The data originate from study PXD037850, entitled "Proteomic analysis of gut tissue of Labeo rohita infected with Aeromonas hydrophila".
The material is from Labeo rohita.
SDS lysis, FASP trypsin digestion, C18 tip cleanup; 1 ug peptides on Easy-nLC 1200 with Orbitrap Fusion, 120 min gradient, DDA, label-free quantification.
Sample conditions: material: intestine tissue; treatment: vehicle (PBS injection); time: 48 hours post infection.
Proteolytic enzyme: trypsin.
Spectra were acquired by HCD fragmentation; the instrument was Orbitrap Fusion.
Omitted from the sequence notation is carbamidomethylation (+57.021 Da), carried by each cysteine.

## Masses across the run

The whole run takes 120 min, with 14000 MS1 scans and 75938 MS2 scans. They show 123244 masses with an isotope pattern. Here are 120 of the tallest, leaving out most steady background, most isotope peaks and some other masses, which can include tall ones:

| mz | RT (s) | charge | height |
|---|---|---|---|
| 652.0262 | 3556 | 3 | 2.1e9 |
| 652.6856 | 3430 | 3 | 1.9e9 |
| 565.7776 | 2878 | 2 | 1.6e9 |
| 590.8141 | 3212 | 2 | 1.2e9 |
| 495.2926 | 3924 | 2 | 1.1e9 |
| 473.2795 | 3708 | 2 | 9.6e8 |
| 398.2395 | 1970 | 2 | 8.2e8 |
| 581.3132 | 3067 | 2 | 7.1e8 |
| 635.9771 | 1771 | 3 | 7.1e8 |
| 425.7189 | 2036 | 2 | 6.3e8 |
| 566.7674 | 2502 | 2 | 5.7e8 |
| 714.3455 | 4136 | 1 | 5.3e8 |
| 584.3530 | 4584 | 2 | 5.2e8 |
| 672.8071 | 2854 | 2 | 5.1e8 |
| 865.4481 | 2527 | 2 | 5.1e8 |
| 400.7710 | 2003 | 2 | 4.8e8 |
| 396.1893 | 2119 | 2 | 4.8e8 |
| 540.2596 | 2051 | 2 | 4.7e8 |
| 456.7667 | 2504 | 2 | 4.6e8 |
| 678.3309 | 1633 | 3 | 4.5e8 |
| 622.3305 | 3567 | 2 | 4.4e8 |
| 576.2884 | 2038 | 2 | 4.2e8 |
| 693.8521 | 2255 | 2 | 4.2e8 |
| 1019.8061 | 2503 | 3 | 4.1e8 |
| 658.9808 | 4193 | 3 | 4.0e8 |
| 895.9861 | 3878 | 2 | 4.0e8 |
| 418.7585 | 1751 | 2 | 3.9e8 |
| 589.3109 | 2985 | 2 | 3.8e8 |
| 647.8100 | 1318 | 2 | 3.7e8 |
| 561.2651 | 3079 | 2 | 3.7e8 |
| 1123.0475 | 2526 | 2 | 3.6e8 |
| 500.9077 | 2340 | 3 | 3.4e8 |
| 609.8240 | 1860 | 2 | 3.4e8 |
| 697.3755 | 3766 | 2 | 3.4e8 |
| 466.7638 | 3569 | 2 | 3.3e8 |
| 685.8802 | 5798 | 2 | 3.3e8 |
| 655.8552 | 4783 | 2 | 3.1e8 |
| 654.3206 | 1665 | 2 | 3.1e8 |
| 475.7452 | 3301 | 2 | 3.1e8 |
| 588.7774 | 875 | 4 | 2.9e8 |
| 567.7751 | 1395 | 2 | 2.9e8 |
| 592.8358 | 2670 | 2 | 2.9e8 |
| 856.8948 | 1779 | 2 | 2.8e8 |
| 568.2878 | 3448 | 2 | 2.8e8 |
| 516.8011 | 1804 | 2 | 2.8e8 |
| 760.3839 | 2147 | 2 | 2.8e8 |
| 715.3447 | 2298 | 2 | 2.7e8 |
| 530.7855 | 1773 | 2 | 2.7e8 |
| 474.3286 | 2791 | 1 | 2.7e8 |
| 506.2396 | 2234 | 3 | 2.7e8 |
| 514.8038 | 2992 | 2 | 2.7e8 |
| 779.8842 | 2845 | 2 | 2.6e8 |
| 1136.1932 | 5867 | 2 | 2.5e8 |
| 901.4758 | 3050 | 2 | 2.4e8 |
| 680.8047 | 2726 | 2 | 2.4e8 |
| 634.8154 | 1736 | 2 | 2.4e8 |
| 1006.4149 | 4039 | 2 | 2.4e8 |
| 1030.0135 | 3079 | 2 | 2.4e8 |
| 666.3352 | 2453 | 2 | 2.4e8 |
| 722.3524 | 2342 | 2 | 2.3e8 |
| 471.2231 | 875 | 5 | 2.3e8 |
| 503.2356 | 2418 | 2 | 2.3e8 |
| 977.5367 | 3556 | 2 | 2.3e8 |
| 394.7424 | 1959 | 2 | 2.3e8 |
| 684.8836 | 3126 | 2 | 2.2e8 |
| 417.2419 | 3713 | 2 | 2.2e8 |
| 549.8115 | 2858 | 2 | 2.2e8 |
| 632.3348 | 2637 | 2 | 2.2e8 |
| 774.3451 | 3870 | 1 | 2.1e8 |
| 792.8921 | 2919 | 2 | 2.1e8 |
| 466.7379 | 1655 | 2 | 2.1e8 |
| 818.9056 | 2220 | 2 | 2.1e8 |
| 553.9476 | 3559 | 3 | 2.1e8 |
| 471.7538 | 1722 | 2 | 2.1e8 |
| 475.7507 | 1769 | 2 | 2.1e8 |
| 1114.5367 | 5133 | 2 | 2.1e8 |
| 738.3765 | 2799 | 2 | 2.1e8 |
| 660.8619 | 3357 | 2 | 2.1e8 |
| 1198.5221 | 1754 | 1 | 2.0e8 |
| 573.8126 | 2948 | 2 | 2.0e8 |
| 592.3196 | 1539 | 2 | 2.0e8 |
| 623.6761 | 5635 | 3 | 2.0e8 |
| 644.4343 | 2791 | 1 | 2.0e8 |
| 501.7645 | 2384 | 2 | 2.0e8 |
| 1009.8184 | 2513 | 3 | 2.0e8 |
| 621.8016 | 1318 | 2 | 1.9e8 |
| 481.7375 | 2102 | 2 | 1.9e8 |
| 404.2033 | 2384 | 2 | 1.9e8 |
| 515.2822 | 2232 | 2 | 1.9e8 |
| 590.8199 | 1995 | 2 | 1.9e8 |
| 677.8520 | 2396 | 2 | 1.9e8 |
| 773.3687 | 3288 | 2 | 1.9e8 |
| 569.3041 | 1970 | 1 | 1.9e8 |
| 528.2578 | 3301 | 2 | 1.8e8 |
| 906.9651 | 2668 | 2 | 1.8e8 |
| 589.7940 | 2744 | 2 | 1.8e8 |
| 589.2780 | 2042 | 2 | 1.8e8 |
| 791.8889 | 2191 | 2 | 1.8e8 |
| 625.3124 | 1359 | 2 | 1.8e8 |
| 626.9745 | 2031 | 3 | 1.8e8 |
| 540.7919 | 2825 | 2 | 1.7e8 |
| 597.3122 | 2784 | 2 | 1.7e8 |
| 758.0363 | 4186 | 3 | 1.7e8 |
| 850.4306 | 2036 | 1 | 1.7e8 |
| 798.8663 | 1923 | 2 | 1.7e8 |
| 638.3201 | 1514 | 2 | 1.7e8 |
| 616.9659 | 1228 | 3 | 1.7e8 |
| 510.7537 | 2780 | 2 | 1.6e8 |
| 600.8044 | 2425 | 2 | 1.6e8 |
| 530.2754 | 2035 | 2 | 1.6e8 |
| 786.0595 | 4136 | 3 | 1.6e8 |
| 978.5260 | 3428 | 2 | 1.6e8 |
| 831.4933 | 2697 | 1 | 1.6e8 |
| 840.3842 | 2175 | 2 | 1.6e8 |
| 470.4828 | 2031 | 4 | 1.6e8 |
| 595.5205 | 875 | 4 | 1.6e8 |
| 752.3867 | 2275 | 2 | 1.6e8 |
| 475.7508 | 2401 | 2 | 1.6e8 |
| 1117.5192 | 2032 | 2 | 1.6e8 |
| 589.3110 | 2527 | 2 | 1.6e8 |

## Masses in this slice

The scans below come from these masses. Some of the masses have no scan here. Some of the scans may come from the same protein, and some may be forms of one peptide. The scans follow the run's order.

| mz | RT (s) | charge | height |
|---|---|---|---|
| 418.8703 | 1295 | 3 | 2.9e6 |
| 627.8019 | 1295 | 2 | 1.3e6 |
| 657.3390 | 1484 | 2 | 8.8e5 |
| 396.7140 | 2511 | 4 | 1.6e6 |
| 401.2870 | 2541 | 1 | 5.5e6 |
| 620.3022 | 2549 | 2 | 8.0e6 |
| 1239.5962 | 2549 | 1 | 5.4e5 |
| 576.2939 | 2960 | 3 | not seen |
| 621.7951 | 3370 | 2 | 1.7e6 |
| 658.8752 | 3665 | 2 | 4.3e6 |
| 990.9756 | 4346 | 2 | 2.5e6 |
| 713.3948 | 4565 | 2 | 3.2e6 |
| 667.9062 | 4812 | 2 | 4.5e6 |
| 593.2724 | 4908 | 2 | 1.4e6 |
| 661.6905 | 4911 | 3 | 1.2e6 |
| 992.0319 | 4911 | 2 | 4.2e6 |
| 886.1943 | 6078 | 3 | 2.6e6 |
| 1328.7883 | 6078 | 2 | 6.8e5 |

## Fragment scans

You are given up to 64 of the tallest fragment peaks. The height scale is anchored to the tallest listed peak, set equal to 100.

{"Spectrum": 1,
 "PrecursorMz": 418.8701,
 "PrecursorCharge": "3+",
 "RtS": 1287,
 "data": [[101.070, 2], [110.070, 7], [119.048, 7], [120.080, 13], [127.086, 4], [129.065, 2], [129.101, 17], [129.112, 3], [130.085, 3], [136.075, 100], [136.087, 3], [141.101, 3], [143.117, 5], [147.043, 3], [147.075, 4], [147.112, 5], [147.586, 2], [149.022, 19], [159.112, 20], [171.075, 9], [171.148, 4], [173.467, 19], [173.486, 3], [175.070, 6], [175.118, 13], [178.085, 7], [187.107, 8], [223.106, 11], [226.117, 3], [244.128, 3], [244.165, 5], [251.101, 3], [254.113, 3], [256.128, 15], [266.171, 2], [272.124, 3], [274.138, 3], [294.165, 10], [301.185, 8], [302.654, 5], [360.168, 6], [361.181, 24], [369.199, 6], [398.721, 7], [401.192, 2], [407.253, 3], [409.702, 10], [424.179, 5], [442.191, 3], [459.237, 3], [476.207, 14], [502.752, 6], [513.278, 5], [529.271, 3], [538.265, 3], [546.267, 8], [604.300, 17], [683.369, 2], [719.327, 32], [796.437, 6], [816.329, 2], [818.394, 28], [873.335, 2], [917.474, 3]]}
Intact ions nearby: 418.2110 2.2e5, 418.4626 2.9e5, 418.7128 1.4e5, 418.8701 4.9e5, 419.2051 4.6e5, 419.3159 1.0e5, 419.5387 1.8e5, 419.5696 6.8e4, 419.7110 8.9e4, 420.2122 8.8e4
Call: YSSVVDKDGER, 99%
Peak assignments:
| m/z | ion |
|---|---|
| 136.075 | immonium Y |
| 719.327 | y6+ |
| 818.394 | y7+ |
| 361.181 | y3+ |
| 159.112 | int SV-CO |
| 604.300 | y5+ |
| 256.128 | int SSV-H2O |
| 476.207 | y4+ |
| 175.118 | y1+ |
| 223.106 | a2+ |
| 409.702 | y7++ |
| 546.267 | y10++ |
| 187.107 | int SV |
| 502.752 | y9++ |
| 360.168 | y6++ |
| 175.070 | int SS |
| 302.654 | y5++ |
| 147.075 | int SS-CO |
| 459.237 | y8++ |
| 244.128 | int DK |
| 274.138 | int SSV |
| 251.101 | b2+ |
| 129.112 | immonium R |
| 401.192 | y7-NH3++ |

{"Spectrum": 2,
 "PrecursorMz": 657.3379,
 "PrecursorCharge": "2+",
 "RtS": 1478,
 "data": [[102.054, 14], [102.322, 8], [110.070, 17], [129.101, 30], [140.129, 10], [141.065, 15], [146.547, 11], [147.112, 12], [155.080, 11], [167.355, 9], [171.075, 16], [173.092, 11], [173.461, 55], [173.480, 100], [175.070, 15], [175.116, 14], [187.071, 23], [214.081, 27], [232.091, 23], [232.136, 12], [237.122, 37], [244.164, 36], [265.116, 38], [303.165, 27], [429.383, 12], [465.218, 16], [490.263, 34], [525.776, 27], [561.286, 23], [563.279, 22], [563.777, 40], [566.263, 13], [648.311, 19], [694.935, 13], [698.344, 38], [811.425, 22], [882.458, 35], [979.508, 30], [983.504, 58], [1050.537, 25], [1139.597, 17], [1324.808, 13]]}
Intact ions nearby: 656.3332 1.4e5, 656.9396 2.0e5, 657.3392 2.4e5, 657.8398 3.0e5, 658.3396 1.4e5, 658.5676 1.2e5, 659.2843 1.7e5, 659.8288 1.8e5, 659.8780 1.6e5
Call: SSGVTAIHSETPK, 99%
Peak assignments:
| m/z | ion |
|---|---|
| 983.504 | y9+ |
| 698.344 | y6+ |
| 244.164 | y2+ |
| 882.458 | y8+ |
| 129.101 | y1-H2O+ |
| 214.081 | b3-H2O+ |
| 561.286 | y5+ |
| 232.091 | b3+ |
| 811.425 | y7+ |
| 1139.597 | y11+ |
| 110.070 | immonium H |
| 175.070 | b2+ |
| 102.054 | immonium E |
| 147.112 | y1+ |

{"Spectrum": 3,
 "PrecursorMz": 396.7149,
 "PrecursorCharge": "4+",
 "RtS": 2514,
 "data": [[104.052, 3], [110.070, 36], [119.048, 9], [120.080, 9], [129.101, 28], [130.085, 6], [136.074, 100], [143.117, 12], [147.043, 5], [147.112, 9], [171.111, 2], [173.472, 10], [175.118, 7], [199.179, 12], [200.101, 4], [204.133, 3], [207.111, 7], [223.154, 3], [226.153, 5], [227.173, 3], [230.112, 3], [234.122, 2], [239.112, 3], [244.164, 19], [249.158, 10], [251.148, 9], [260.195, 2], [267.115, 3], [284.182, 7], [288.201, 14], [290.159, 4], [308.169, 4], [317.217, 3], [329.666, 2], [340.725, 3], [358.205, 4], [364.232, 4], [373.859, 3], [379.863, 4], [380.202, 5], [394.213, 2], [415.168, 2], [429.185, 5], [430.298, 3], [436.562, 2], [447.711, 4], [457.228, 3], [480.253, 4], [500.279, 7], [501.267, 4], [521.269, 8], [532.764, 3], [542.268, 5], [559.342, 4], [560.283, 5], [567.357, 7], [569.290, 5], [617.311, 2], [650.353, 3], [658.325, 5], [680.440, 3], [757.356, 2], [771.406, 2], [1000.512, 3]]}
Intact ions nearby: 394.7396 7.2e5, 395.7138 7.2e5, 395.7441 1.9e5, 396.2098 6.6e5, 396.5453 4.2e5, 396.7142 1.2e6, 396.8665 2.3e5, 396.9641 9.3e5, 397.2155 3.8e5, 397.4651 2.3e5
Call: YLGLHTQLHYNPK, 99%
Peak assignments:
| m/z | ion |
|---|---|
| 136.074 | immonium Y |
| 110.070 | immonium H |
| 129.101 | y1-H2O+ |
| 244.164 | y2+ |
| 143.117 | int LG-CO |
| 249.158 | a2+ |
| 147.112 | y1+ |
| 251.148 | int LH |
| 521.269 | y4+ |
| 130.085 | y1-NH3+ |
| 226.153 | y2-H2O+ |
| 658.325 | y5+ |
| 569.290 | y9++ |
| 560.283 | y9-H2O++ |
| 542.268 | int QLHY |
| 379.863 | y9+++ |
| 308.169 | int GLH |
| 480.253 | int LHTQ |
| 358.205 | y3+ |
| 230.112 | int TQ |
| 1000.512 | y8+ |
| 223.154 | int LH-CO |
| 239.112 | int HT |
| 171.111 | int LG |
| 771.406 | y6+ |
| 436.562 | y11+++ |
| 617.311 | y10-NH3++ |
| 415.168 | int HYN |
| 329.666 | y5++ |

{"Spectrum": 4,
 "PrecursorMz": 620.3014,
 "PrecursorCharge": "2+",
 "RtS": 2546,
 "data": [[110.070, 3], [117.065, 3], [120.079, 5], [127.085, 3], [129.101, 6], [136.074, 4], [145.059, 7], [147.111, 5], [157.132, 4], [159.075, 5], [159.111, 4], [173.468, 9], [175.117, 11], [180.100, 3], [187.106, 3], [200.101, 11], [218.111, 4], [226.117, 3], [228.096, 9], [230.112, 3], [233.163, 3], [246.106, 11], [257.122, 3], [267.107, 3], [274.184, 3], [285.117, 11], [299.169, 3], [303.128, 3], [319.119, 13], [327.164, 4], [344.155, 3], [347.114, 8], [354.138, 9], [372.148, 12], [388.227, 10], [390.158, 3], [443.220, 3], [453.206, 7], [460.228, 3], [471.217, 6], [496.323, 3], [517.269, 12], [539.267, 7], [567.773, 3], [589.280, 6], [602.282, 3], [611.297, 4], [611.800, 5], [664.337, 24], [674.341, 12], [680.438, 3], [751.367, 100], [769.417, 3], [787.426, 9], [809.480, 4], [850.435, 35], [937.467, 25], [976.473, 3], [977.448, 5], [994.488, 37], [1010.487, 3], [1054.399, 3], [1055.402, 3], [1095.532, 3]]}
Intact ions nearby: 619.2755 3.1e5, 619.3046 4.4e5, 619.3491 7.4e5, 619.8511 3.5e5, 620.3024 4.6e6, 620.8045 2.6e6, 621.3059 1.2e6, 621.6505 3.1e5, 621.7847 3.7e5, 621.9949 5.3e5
Call: SGTGSVSFENVR, 99%
Peak assignments:
| m/z | ion |
|---|---|
| 751.367 | y6+ |
| 994.488 | y9+ |
| 850.435 | y7+ |
| 937.467 | y8+ |
| 664.337 | y5+ |
| 517.269 | y4+ |
| 372.148 | b5-H2O+ |
| 246.106 | b3+ |
| 285.117 | b4-H2O+ |
| 175.117 | y1+ |
| 388.227 | y3+ |
| 228.096 | b3-H2O+ |
| 539.267 | y10-H2O++ |
| 145.059 | b2+ |
| 471.217 | b6-H2O+ |
| 159.075 | int GT |
| 120.079 | immonium F |
| 611.800 | prec-H2O++ 13C |
| 218.111 | a3+ |
| 159.111 | int SV-CO |
| 611.297 | prec-H2O++ |
| 976.473 | y9-H2O+ |
| 390.158 | b5+ |
| 303.128 | b4+ |
| 1095.532 | y10+ |
| 187.106 | int SV |
| 117.065 | a2+ |
| 274.184 | y2+ |
| 460.228 | y8-H2O++ |
| 567.773 | y11-H2O++ |

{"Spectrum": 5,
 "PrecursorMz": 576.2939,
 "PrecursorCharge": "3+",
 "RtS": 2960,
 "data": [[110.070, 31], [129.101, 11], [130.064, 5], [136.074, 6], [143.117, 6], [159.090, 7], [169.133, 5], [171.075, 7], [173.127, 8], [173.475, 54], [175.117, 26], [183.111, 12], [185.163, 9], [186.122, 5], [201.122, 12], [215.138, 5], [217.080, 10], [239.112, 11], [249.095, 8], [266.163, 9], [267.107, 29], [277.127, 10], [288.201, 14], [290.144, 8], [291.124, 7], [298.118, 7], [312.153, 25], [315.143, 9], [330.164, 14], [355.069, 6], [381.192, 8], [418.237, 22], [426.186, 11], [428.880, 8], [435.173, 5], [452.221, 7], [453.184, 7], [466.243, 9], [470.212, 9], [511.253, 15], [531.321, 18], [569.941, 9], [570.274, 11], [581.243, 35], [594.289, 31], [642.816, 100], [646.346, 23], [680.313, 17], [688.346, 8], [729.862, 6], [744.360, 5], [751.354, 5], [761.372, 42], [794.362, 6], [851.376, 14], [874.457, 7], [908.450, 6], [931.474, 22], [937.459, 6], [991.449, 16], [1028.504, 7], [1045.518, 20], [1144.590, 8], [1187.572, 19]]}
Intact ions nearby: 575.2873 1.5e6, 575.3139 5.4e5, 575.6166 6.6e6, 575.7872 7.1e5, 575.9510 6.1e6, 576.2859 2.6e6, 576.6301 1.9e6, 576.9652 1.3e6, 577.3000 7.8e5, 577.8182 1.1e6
Call: ISELPPVSSEHVGGYR, 90%
Peak assignments:
| m/z | ion |
|---|---|
| 642.816 | y12++ |
| 594.289 | y11++ |
| 110.070 | immonium H |
| 175.117 | y1+ |
| 312.153 | b3-H2O+ |
| 1187.572 | y11+ |
| 991.449 | y9+ |
| 330.164 | b3+ |
| 201.122 | b2+ |
| 183.111 | b2-H2O+ |
| 173.127 | a2+ |
| 688.346 | y6+ |
| 452.221 | y4+ |
| 136.074 | immonium Y |

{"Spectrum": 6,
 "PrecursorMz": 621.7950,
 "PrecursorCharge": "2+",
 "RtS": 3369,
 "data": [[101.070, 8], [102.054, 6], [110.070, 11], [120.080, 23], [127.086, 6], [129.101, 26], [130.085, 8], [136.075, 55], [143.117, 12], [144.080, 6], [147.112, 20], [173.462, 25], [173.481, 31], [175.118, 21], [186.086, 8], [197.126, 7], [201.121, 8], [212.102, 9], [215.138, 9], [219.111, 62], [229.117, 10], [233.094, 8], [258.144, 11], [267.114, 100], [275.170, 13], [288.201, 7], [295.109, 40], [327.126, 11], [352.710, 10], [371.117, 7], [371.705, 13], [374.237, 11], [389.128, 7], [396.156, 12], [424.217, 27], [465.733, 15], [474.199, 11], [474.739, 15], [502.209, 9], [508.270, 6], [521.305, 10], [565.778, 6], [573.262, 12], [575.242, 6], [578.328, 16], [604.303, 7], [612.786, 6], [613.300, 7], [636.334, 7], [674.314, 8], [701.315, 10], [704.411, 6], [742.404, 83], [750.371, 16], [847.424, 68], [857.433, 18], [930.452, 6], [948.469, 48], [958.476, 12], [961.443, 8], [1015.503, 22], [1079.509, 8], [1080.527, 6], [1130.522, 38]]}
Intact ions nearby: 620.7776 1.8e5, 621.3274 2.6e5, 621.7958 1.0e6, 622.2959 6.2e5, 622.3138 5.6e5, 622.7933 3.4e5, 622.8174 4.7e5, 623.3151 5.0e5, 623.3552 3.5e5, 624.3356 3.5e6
Call: YMTPNDFVQK, 99%
Peak assignments:
| m/z | ion |
|---|---|
| 267.114 | a2+ |
| 847.424 | y7+ |
| 136.075 | immonium Y |
| 948.469 | y8+ |
| 295.109 | b2+ |
| 424.217 | y7++ |
| 129.101 | y1-H2O+ |
| 120.080 | immonium F |
| 147.112 | y1+ |
| 750.371 | y6+ |
| 474.739 | y8++ |
| 465.733 | y8-H2O++ |
| 275.170 | y2+ |
| 396.156 | b3+ |
| 573.262 | int PNDFV |
| 374.237 | y3+ |
| 327.126 | int PND |
| 258.144 | y2-NH3+ |
| 521.305 | y4+ |
| 212.102 | int PN |
| 130.085 | y1-NH3+ |
| 1079.509 | y9+ |
| 233.094 | int MT |
| 101.070 | immonium Q |
| 636.334 | y5+ |
| 612.786 | prec-H2O++ |
| 930.452 | y8-H2O+ |

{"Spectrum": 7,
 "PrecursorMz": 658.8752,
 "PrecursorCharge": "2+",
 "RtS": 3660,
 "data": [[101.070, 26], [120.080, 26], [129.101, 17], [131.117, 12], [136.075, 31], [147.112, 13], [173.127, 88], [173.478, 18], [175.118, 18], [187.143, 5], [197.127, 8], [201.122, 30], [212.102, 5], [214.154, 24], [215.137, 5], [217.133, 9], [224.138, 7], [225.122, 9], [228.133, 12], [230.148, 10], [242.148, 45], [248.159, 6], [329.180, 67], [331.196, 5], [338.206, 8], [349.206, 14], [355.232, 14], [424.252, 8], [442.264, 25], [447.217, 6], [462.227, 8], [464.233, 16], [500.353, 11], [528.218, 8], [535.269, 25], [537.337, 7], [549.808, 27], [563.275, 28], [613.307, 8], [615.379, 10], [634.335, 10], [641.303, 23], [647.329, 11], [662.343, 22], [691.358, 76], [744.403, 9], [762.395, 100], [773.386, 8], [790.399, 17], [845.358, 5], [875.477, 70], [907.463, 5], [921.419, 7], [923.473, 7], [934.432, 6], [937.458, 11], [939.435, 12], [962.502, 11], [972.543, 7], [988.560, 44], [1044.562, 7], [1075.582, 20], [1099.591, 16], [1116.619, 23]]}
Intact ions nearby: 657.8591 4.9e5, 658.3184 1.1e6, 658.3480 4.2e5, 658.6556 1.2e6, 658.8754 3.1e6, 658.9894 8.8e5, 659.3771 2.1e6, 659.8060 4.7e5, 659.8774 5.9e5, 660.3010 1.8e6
Call: TVQLLAGVADTTK, 99%
Peak assignments:
| m/z | ion |
|---|---|
| 762.395 | y8+ |
| 173.127 | a2+ |
| 691.358 | y7+ |
| 875.477 | y9+ |
| 329.180 | b3+ |
| 242.148 | int QL |
| 988.560 | y10+ |
| 201.122 | b2+ |
| 549.808 | y11-H2O++ |
| 101.070 | immonium Q |
| 442.264 | b4+ |
| 535.269 | y5+ |
| 214.154 | int QL-CO |
| 1116.619 | y11+ |
| 129.101 | y1-H2O+ |
| 1099.591 | y11-NH3+ |
| 464.233 | y4+ |
| 355.232 | int QLL |
| 349.206 | y3+ |
| 147.112 | y1+ |
| 228.133 | int VQ |
| 634.335 | y6+ |
| 230.148 | y2-H2O+ |
| 424.252 | b4-H2O+ |
| 537.337 | b5-H2O+ |
| 248.159 | y2+ |
| 331.196 | y3-H2O+ |
Probable co-eluting peptide: FGGEHIPNSPFQVTATDR [z=3] - y1+ 175.118, y4+ 462.227, b5+ 528.218, y5+ 563.275, b6+ 641.303, y6+ 662.343, y7+ 790.399

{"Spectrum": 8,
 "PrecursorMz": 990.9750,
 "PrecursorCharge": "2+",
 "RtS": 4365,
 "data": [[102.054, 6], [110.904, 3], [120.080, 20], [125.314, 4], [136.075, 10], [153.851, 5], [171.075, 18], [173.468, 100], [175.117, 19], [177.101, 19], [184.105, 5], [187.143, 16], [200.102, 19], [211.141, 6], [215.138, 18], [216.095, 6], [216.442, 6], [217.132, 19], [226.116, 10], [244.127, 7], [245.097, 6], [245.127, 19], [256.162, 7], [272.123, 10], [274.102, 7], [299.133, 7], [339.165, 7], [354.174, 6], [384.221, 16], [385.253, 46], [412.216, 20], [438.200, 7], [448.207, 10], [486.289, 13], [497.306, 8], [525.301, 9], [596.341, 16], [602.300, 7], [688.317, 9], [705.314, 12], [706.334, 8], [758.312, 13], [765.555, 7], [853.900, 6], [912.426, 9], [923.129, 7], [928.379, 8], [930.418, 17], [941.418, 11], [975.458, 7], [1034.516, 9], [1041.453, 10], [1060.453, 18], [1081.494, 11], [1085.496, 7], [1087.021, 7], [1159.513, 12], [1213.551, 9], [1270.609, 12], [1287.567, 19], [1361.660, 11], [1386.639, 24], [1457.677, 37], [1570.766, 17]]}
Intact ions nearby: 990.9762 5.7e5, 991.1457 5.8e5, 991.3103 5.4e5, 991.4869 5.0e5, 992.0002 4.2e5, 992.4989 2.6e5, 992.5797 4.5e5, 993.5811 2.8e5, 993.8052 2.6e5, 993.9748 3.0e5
Call: none found

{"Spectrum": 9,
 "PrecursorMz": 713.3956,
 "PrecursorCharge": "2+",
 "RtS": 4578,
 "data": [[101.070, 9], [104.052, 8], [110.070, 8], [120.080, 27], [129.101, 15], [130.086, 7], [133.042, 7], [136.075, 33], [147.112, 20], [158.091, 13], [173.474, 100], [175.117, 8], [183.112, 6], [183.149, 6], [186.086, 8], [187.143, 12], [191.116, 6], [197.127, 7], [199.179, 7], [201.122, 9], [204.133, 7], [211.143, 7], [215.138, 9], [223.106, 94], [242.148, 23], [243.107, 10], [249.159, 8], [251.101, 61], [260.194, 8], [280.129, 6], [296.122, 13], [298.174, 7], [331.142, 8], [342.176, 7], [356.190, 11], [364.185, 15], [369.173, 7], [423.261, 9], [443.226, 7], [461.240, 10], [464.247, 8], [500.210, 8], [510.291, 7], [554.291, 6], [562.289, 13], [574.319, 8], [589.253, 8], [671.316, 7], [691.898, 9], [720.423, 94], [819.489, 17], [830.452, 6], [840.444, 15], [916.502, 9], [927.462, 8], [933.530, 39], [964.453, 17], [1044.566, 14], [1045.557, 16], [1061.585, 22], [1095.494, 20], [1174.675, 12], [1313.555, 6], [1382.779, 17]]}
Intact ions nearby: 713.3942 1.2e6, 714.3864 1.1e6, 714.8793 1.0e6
Call: no confident match

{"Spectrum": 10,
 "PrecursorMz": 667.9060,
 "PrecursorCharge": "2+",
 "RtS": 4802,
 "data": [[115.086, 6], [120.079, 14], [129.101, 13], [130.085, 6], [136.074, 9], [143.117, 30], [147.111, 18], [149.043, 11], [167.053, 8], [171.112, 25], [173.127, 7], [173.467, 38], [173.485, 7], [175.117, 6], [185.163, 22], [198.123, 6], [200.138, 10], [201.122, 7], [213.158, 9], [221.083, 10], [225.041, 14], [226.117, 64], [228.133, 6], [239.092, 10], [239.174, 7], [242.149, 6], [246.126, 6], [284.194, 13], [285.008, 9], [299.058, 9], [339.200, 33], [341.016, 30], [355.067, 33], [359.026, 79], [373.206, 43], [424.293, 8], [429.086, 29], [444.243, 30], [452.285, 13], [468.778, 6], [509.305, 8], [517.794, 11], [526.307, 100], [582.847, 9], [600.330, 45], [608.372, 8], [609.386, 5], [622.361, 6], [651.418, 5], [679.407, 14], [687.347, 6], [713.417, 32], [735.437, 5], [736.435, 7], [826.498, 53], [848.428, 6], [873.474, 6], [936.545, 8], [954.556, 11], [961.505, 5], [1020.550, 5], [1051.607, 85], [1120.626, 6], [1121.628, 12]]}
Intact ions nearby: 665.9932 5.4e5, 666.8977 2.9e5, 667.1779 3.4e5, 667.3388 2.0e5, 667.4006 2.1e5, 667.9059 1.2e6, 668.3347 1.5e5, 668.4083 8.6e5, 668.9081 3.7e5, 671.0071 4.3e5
Call: GLLPQLIGVAPEK, 99%
Peak assignments:
| m/z | ion |
|---|---|
| 526.307 | y10++ |
| 1051.607 | y10+ |
| 226.117 | int PQ |
| 826.498 | y8+ |
| 600.330 | y6+ |
| 373.206 | y3+ |
| 339.200 | int LPQ |
| 713.417 | y7+ |
| 444.243 | y4+ |
| 143.117 | a2+ |
| 171.112 | b2+ |
| 147.111 | y1+ |
| 452.285 | int LLPQ |
| 129.101 | y1-H2O+ |
| 284.194 | b3+ |
| 954.556 | y9+ |
| 517.794 | y10-NH3++ |
| 582.847 | y11++ |
| 509.305 | b5+ |
| 608.372 | int PQLIGV |
| 936.545 | y9-H2O+ |
| 242.149 | int QL |
| 130.085 | y1-NH3+ |
| 198.123 | int PQ-CO |
| 228.133 | int GVA |
| 468.778 | y9-H2O++ |

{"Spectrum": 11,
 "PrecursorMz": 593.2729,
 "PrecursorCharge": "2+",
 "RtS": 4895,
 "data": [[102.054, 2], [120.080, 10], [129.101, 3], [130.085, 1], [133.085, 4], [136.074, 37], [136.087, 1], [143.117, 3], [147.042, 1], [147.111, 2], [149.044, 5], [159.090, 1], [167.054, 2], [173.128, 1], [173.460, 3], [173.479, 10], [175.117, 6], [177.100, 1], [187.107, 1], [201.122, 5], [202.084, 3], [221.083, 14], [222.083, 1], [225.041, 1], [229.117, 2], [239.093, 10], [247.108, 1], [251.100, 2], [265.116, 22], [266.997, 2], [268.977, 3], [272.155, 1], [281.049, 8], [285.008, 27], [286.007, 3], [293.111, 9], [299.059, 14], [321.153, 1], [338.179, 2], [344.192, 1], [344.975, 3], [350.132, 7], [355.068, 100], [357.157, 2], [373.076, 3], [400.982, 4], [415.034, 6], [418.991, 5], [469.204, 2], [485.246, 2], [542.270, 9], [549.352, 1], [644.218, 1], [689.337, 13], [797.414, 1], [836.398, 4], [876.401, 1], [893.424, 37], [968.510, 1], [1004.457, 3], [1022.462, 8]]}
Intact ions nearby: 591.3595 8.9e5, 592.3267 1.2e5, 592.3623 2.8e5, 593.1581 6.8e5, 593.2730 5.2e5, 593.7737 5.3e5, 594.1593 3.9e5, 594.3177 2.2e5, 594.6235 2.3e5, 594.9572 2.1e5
Call: YEGFFGFYR, 99%
Peak assignments:
| m/z | ion |
|---|---|
| 136.074 | immonium Y |
| 893.424 | y7+ |
| 265.116 | a2+ |
| 689.337 | y5+ |
| 120.080 | immonium F |
| 293.111 | b2+ |
| 542.270 | y4+ |
| 1022.462 | y8+ |
| 350.132 | b3+ |
| 175.117 | y1+ |
| 836.398 | y6+ |
| 1004.457 | y8-H2O+ |
| 102.054 | immonium E |
| 485.246 | y3+ |
| 338.179 | y2+ |
| 876.401 | y7-NH3+ |
| 321.153 | y2-NH3+ |

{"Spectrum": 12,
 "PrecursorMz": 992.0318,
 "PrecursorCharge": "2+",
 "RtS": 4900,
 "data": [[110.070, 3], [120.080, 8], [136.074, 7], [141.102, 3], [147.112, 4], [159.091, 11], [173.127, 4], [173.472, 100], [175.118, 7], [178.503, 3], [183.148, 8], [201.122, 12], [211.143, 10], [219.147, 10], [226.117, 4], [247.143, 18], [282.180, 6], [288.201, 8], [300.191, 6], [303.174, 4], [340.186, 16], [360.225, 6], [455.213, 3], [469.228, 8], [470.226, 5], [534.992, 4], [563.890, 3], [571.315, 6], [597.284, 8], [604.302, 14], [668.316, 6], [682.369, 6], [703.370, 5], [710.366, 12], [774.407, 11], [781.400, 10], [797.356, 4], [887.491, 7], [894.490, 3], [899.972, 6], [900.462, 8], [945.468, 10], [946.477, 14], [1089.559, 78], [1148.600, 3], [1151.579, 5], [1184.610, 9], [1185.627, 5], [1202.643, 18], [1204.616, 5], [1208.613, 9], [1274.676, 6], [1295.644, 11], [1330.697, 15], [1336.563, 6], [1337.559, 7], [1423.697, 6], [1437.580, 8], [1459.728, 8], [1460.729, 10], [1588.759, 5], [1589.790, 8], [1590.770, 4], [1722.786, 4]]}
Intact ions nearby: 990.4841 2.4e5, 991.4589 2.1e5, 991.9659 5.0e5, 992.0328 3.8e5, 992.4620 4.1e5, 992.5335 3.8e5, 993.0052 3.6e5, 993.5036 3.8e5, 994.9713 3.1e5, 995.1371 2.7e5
Call: IAPLEEGALPYNLAEVQR, 99%
Peak assignments:
| m/z | ion |
|---|---|
| 1089.559 | y9+ |
| 1202.643 | y10+ |
| 340.186 | int PLE |
| 1330.697 | y12+ |
| 710.366 | b7+ |
| 1460.729 | y13+ 13C |
| 781.400 | b8+ |
| 469.228 | int PLEE |
| 1459.728 | y13+ |
| 597.284 | int PLEEGA |
| 175.118 | y1+ |
| 136.074 | immonium Y |
| 282.180 | b3+ |
| 682.369 | a7+ |
| 899.972 | y16++ |
| 1185.627 | y10-NH3+ |
| 1588.759 | y14+ |
| 303.174 | y2+ |
| 894.490 | b9+ |
Probable co-eluting peptide: SLVFDQSGTYLAVGGSDIR [z=2] - b2+ 201.122, y2+ 288.201, b3+ 300.191, y6+ 604.302, y7+ 703.370, y8+ 774.407, y9+ 887.491, y12+ 1208.613, y13+ 1295.644, y14+ 1423.697

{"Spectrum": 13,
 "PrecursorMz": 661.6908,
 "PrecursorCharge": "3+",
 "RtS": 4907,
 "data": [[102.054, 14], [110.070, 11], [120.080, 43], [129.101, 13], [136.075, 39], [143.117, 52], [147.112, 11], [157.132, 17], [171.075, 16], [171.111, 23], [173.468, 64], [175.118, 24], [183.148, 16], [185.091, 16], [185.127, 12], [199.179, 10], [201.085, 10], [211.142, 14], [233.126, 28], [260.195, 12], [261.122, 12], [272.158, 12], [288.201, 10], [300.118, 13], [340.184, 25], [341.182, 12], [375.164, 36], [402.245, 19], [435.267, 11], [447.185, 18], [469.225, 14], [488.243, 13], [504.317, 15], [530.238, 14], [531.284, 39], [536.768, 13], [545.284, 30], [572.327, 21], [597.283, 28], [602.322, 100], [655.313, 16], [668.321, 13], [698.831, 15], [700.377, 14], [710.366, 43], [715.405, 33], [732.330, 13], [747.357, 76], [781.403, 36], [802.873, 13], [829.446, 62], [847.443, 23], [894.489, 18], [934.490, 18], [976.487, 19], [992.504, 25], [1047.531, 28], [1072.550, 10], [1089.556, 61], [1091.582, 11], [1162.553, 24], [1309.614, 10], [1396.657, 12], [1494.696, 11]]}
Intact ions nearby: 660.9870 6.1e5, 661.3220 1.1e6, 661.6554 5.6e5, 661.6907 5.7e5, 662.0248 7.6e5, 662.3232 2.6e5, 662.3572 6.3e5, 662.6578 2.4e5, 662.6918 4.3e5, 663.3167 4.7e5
The same neutral mass as scan 12, at another charge and at about the same time. The peaks in common include scan 12's b7+, b8+, b9+, y1+ and y9+.
Call: IAPLEEGALPYNLAEVQR, 99%
Peak assignments:
| m/z | ion |
|---|---|
| 602.322 | y5+ |
| 829.446 | y7+ |
| 1089.556 | y9+ |
| 710.366 | b7+ |
| 136.075 | immonium Y |
| 531.284 | y4+ |
| 375.164 | int PYN |
| 781.403 | b8+ |
| 715.405 | y6+ |
| 545.284 | y9++ |
| 597.283 | int PLEEGA |
| 992.504 | y8+ |
| 340.184 | int PLE |
| 175.118 | y1+ |
| 402.245 | y3+ |
| 894.489 | b9+ |
| 157.132 | a2+ |
| 102.054 | immonium E |
| 469.225 | int PLEE |
| 536.768 | y9-NH3++ |
| 488.243 | y8-NH3++ |
| 185.127 | b2+ |
Probable co-eluting peptide: GLTSEPSFDAEFQHFLR [z=3] - b2+ 171.111, b3+ 272.158, y2+ 288.201, y3+ 435.267, y4+ 572.327, y7+ 976.487, y8+ 1047.531, y9+ 1162.553, y11+ 1396.657

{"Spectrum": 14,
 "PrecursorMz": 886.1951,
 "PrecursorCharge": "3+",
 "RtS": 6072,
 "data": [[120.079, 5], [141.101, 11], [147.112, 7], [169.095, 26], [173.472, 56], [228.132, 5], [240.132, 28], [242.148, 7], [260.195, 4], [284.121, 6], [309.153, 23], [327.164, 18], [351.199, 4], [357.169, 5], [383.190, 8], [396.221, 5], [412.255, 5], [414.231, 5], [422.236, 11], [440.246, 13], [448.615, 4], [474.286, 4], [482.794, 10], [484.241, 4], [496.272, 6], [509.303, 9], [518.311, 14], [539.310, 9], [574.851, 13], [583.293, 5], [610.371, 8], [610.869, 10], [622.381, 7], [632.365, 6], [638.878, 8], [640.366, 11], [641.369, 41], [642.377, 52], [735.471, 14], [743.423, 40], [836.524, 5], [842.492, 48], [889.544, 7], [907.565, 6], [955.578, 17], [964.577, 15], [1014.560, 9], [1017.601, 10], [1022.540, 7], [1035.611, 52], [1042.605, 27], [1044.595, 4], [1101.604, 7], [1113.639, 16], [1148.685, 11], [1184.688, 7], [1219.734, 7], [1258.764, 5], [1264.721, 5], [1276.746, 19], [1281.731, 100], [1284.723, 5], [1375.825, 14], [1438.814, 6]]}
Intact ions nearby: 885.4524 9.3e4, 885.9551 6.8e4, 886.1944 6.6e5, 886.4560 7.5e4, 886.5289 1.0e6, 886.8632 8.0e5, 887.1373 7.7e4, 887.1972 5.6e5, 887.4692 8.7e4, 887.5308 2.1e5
Call: LGPLQLLTAGAIAGVPAASLVTPADVIK, 99%
Peak assignments:
| m/z | ion |
|---|---|
| 1281.731 | y13+ |
| 1035.611 | b11+ |
| 642.377 | y6+ |
| 842.492 | y8+ |
| 641.369 | y13++ |
| 743.423 | y7+ |
| 240.132 | int PAA |
| 1042.605 | y10+ |
| 169.095 | int PA |
| 1276.746 | b14+ |
| 327.164 | int PAAS |
| 955.578 | y9+ |
| 1113.639 | y11+ |
| 964.577 | b10+ |
| 735.471 | b7+ |
| 1375.825 | b15+ |
| 440.246 | int PAASL |
| 141.101 | int PA-CO |
| 1148.685 | b12+ |
| 1017.601 | b11-H2O+ |
| 509.303 | b5+ |
| 383.190 | int PADV |
| 622.381 | b6+ |
| 1184.688 | y12+ |
| 242.148 | int LQ |
| 889.544 | b9-H2O+ |
| 1219.734 | b13+ |
| 147.112 | y1+ |
| 907.565 | b9+ |
| 496.272 | int PADVI |
| 284.121 | int PAD |
| 632.365 | y13-H2O++ |
| 1264.721 | y13-NH3+ |
| 396.221 | int GPLQ |
| 228.132 | int AGV |
| 836.524 | b8+ |
| 474.286 | y4+ |
| 260.195 | y2+ |

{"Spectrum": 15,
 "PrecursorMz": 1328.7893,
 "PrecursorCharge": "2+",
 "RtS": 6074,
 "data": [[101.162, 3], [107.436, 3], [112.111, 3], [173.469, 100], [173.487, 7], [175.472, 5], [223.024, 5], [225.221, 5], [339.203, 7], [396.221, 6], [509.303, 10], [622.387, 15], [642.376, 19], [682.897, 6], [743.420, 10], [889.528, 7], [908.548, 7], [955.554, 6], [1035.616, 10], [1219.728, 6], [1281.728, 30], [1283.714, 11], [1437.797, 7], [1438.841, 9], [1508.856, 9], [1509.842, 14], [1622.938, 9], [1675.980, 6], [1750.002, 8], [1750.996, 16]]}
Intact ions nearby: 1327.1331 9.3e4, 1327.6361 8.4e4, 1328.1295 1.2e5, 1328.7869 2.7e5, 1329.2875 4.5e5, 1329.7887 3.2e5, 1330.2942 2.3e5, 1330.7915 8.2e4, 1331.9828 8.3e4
Same neutral mass as scan 14, in a different charge state and at about the same time. Shared peaks include scan 14's b5+, b6+, b11+, b13+, y6+, y7+ and y13+.
Call: LGPLQLLTAGAIAGVPAASLVTPADVIK, 90%
Peak assignments:
| m/z | ion |
|---|---|
| 1281.728 | y13+ |
| 642.376 | y6+ |
| 1750.996 | y19+ 13C |
| 622.387 | b6+ |
| 1035.616 | b11+ |
| 509.303 | b5+ |
| 743.420 | y7+ |
| 1508.856 | y16+ |
| 1750.002 | y19+ |
| 1219.728 | b13+ |
| 396.221 | int GPLQ |

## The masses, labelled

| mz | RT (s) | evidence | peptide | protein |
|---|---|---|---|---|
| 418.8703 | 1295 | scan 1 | YSSVVDKDGER | Calcium-binding mitochondrial carrier Aralar1-like protein (A0A498P3L6) |
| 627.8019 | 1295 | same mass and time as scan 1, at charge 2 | YSSVVDKDGER | Calcium-binding mitochondrial carrier Aralar1-like protein (A0A498P3L6) |
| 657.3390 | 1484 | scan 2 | SSGVTAIHSETPK | Calcium-binding mitochondrial carrier Aralar1-like protein (A0A498P3L6) |
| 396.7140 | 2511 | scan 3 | YLGLHTQLHYNPK | Calcium-binding mitochondrial carrier Aralar1-like protein (A0A498P3L6) |
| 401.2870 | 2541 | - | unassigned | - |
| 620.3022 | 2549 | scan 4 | SGTGSVSFENVR | Calcium-binding mitochondrial carrier Aralar1-like protein (A0A498P3L6) |
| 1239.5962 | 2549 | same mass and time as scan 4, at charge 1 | SGTGSVSFENVR | Calcium-binding mitochondrial carrier Aralar1-like protein (A0A498P3L6) |
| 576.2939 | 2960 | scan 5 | ISELPPVSSEHVGGYR | Calcium-binding mitochondrial carrier Aralar1-like protein (A0A498P3L6) |
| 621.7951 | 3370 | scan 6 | YMTPNDFVQK | Calcium-binding mitochondrial carrier Aralar1-like protein (A0A498P3L6) |
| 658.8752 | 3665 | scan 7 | TVQLLAGVADTTK | Calcium-binding mitochondrial carrier Aralar1-like protein (A0A498P3L6) |
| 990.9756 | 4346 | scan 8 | unassigned | - |
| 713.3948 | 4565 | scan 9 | unassigned | - |
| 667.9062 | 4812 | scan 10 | GLLPQLIGVAPEK | Calcium-binding mitochondrial carrier Aralar1-like protein (A0A498P3L6) |
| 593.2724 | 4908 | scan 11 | YEGFFGFYR | Calcium-binding mitochondrial carrier Aralar1-like protein (A0A498P3L6) |
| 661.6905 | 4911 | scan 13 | IAPLEEGALPYNLAEVQR | Calcium-binding mitochondrial carrier Aralar1-like protein (A0A498P3L6) |
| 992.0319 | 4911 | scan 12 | IAPLEEGALPYNLAEVQR | Calcium-binding mitochondrial carrier Aralar1-like protein (A0A498P3L6) |
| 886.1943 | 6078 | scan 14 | LGPLQLLTAGAIAGVPAASLVTPADVIK | Calcium-binding mitochondrial carrier Aralar1-like protein (A0A498P3L6) |
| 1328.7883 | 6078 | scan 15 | LGPLQLLTAGAIAGVPAASLVTPADVIK | Calcium-binding mitochondrial carrier Aralar1-like protein (A0A498P3L6) |

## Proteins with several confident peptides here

- Scans 1, 2, 3, 4, 5, 6, 7, 10, 11, 12, 13, 14 and 15: 11 peptides of Calcium-binding mitochondrial carrier Aralar1-like protein (ROHU_000345, A0A498P3L6). These scans cover residues 282-328, 361-372, 552-569, 643-664, 777-804, 886-901 and 923-935 of its 941 residues.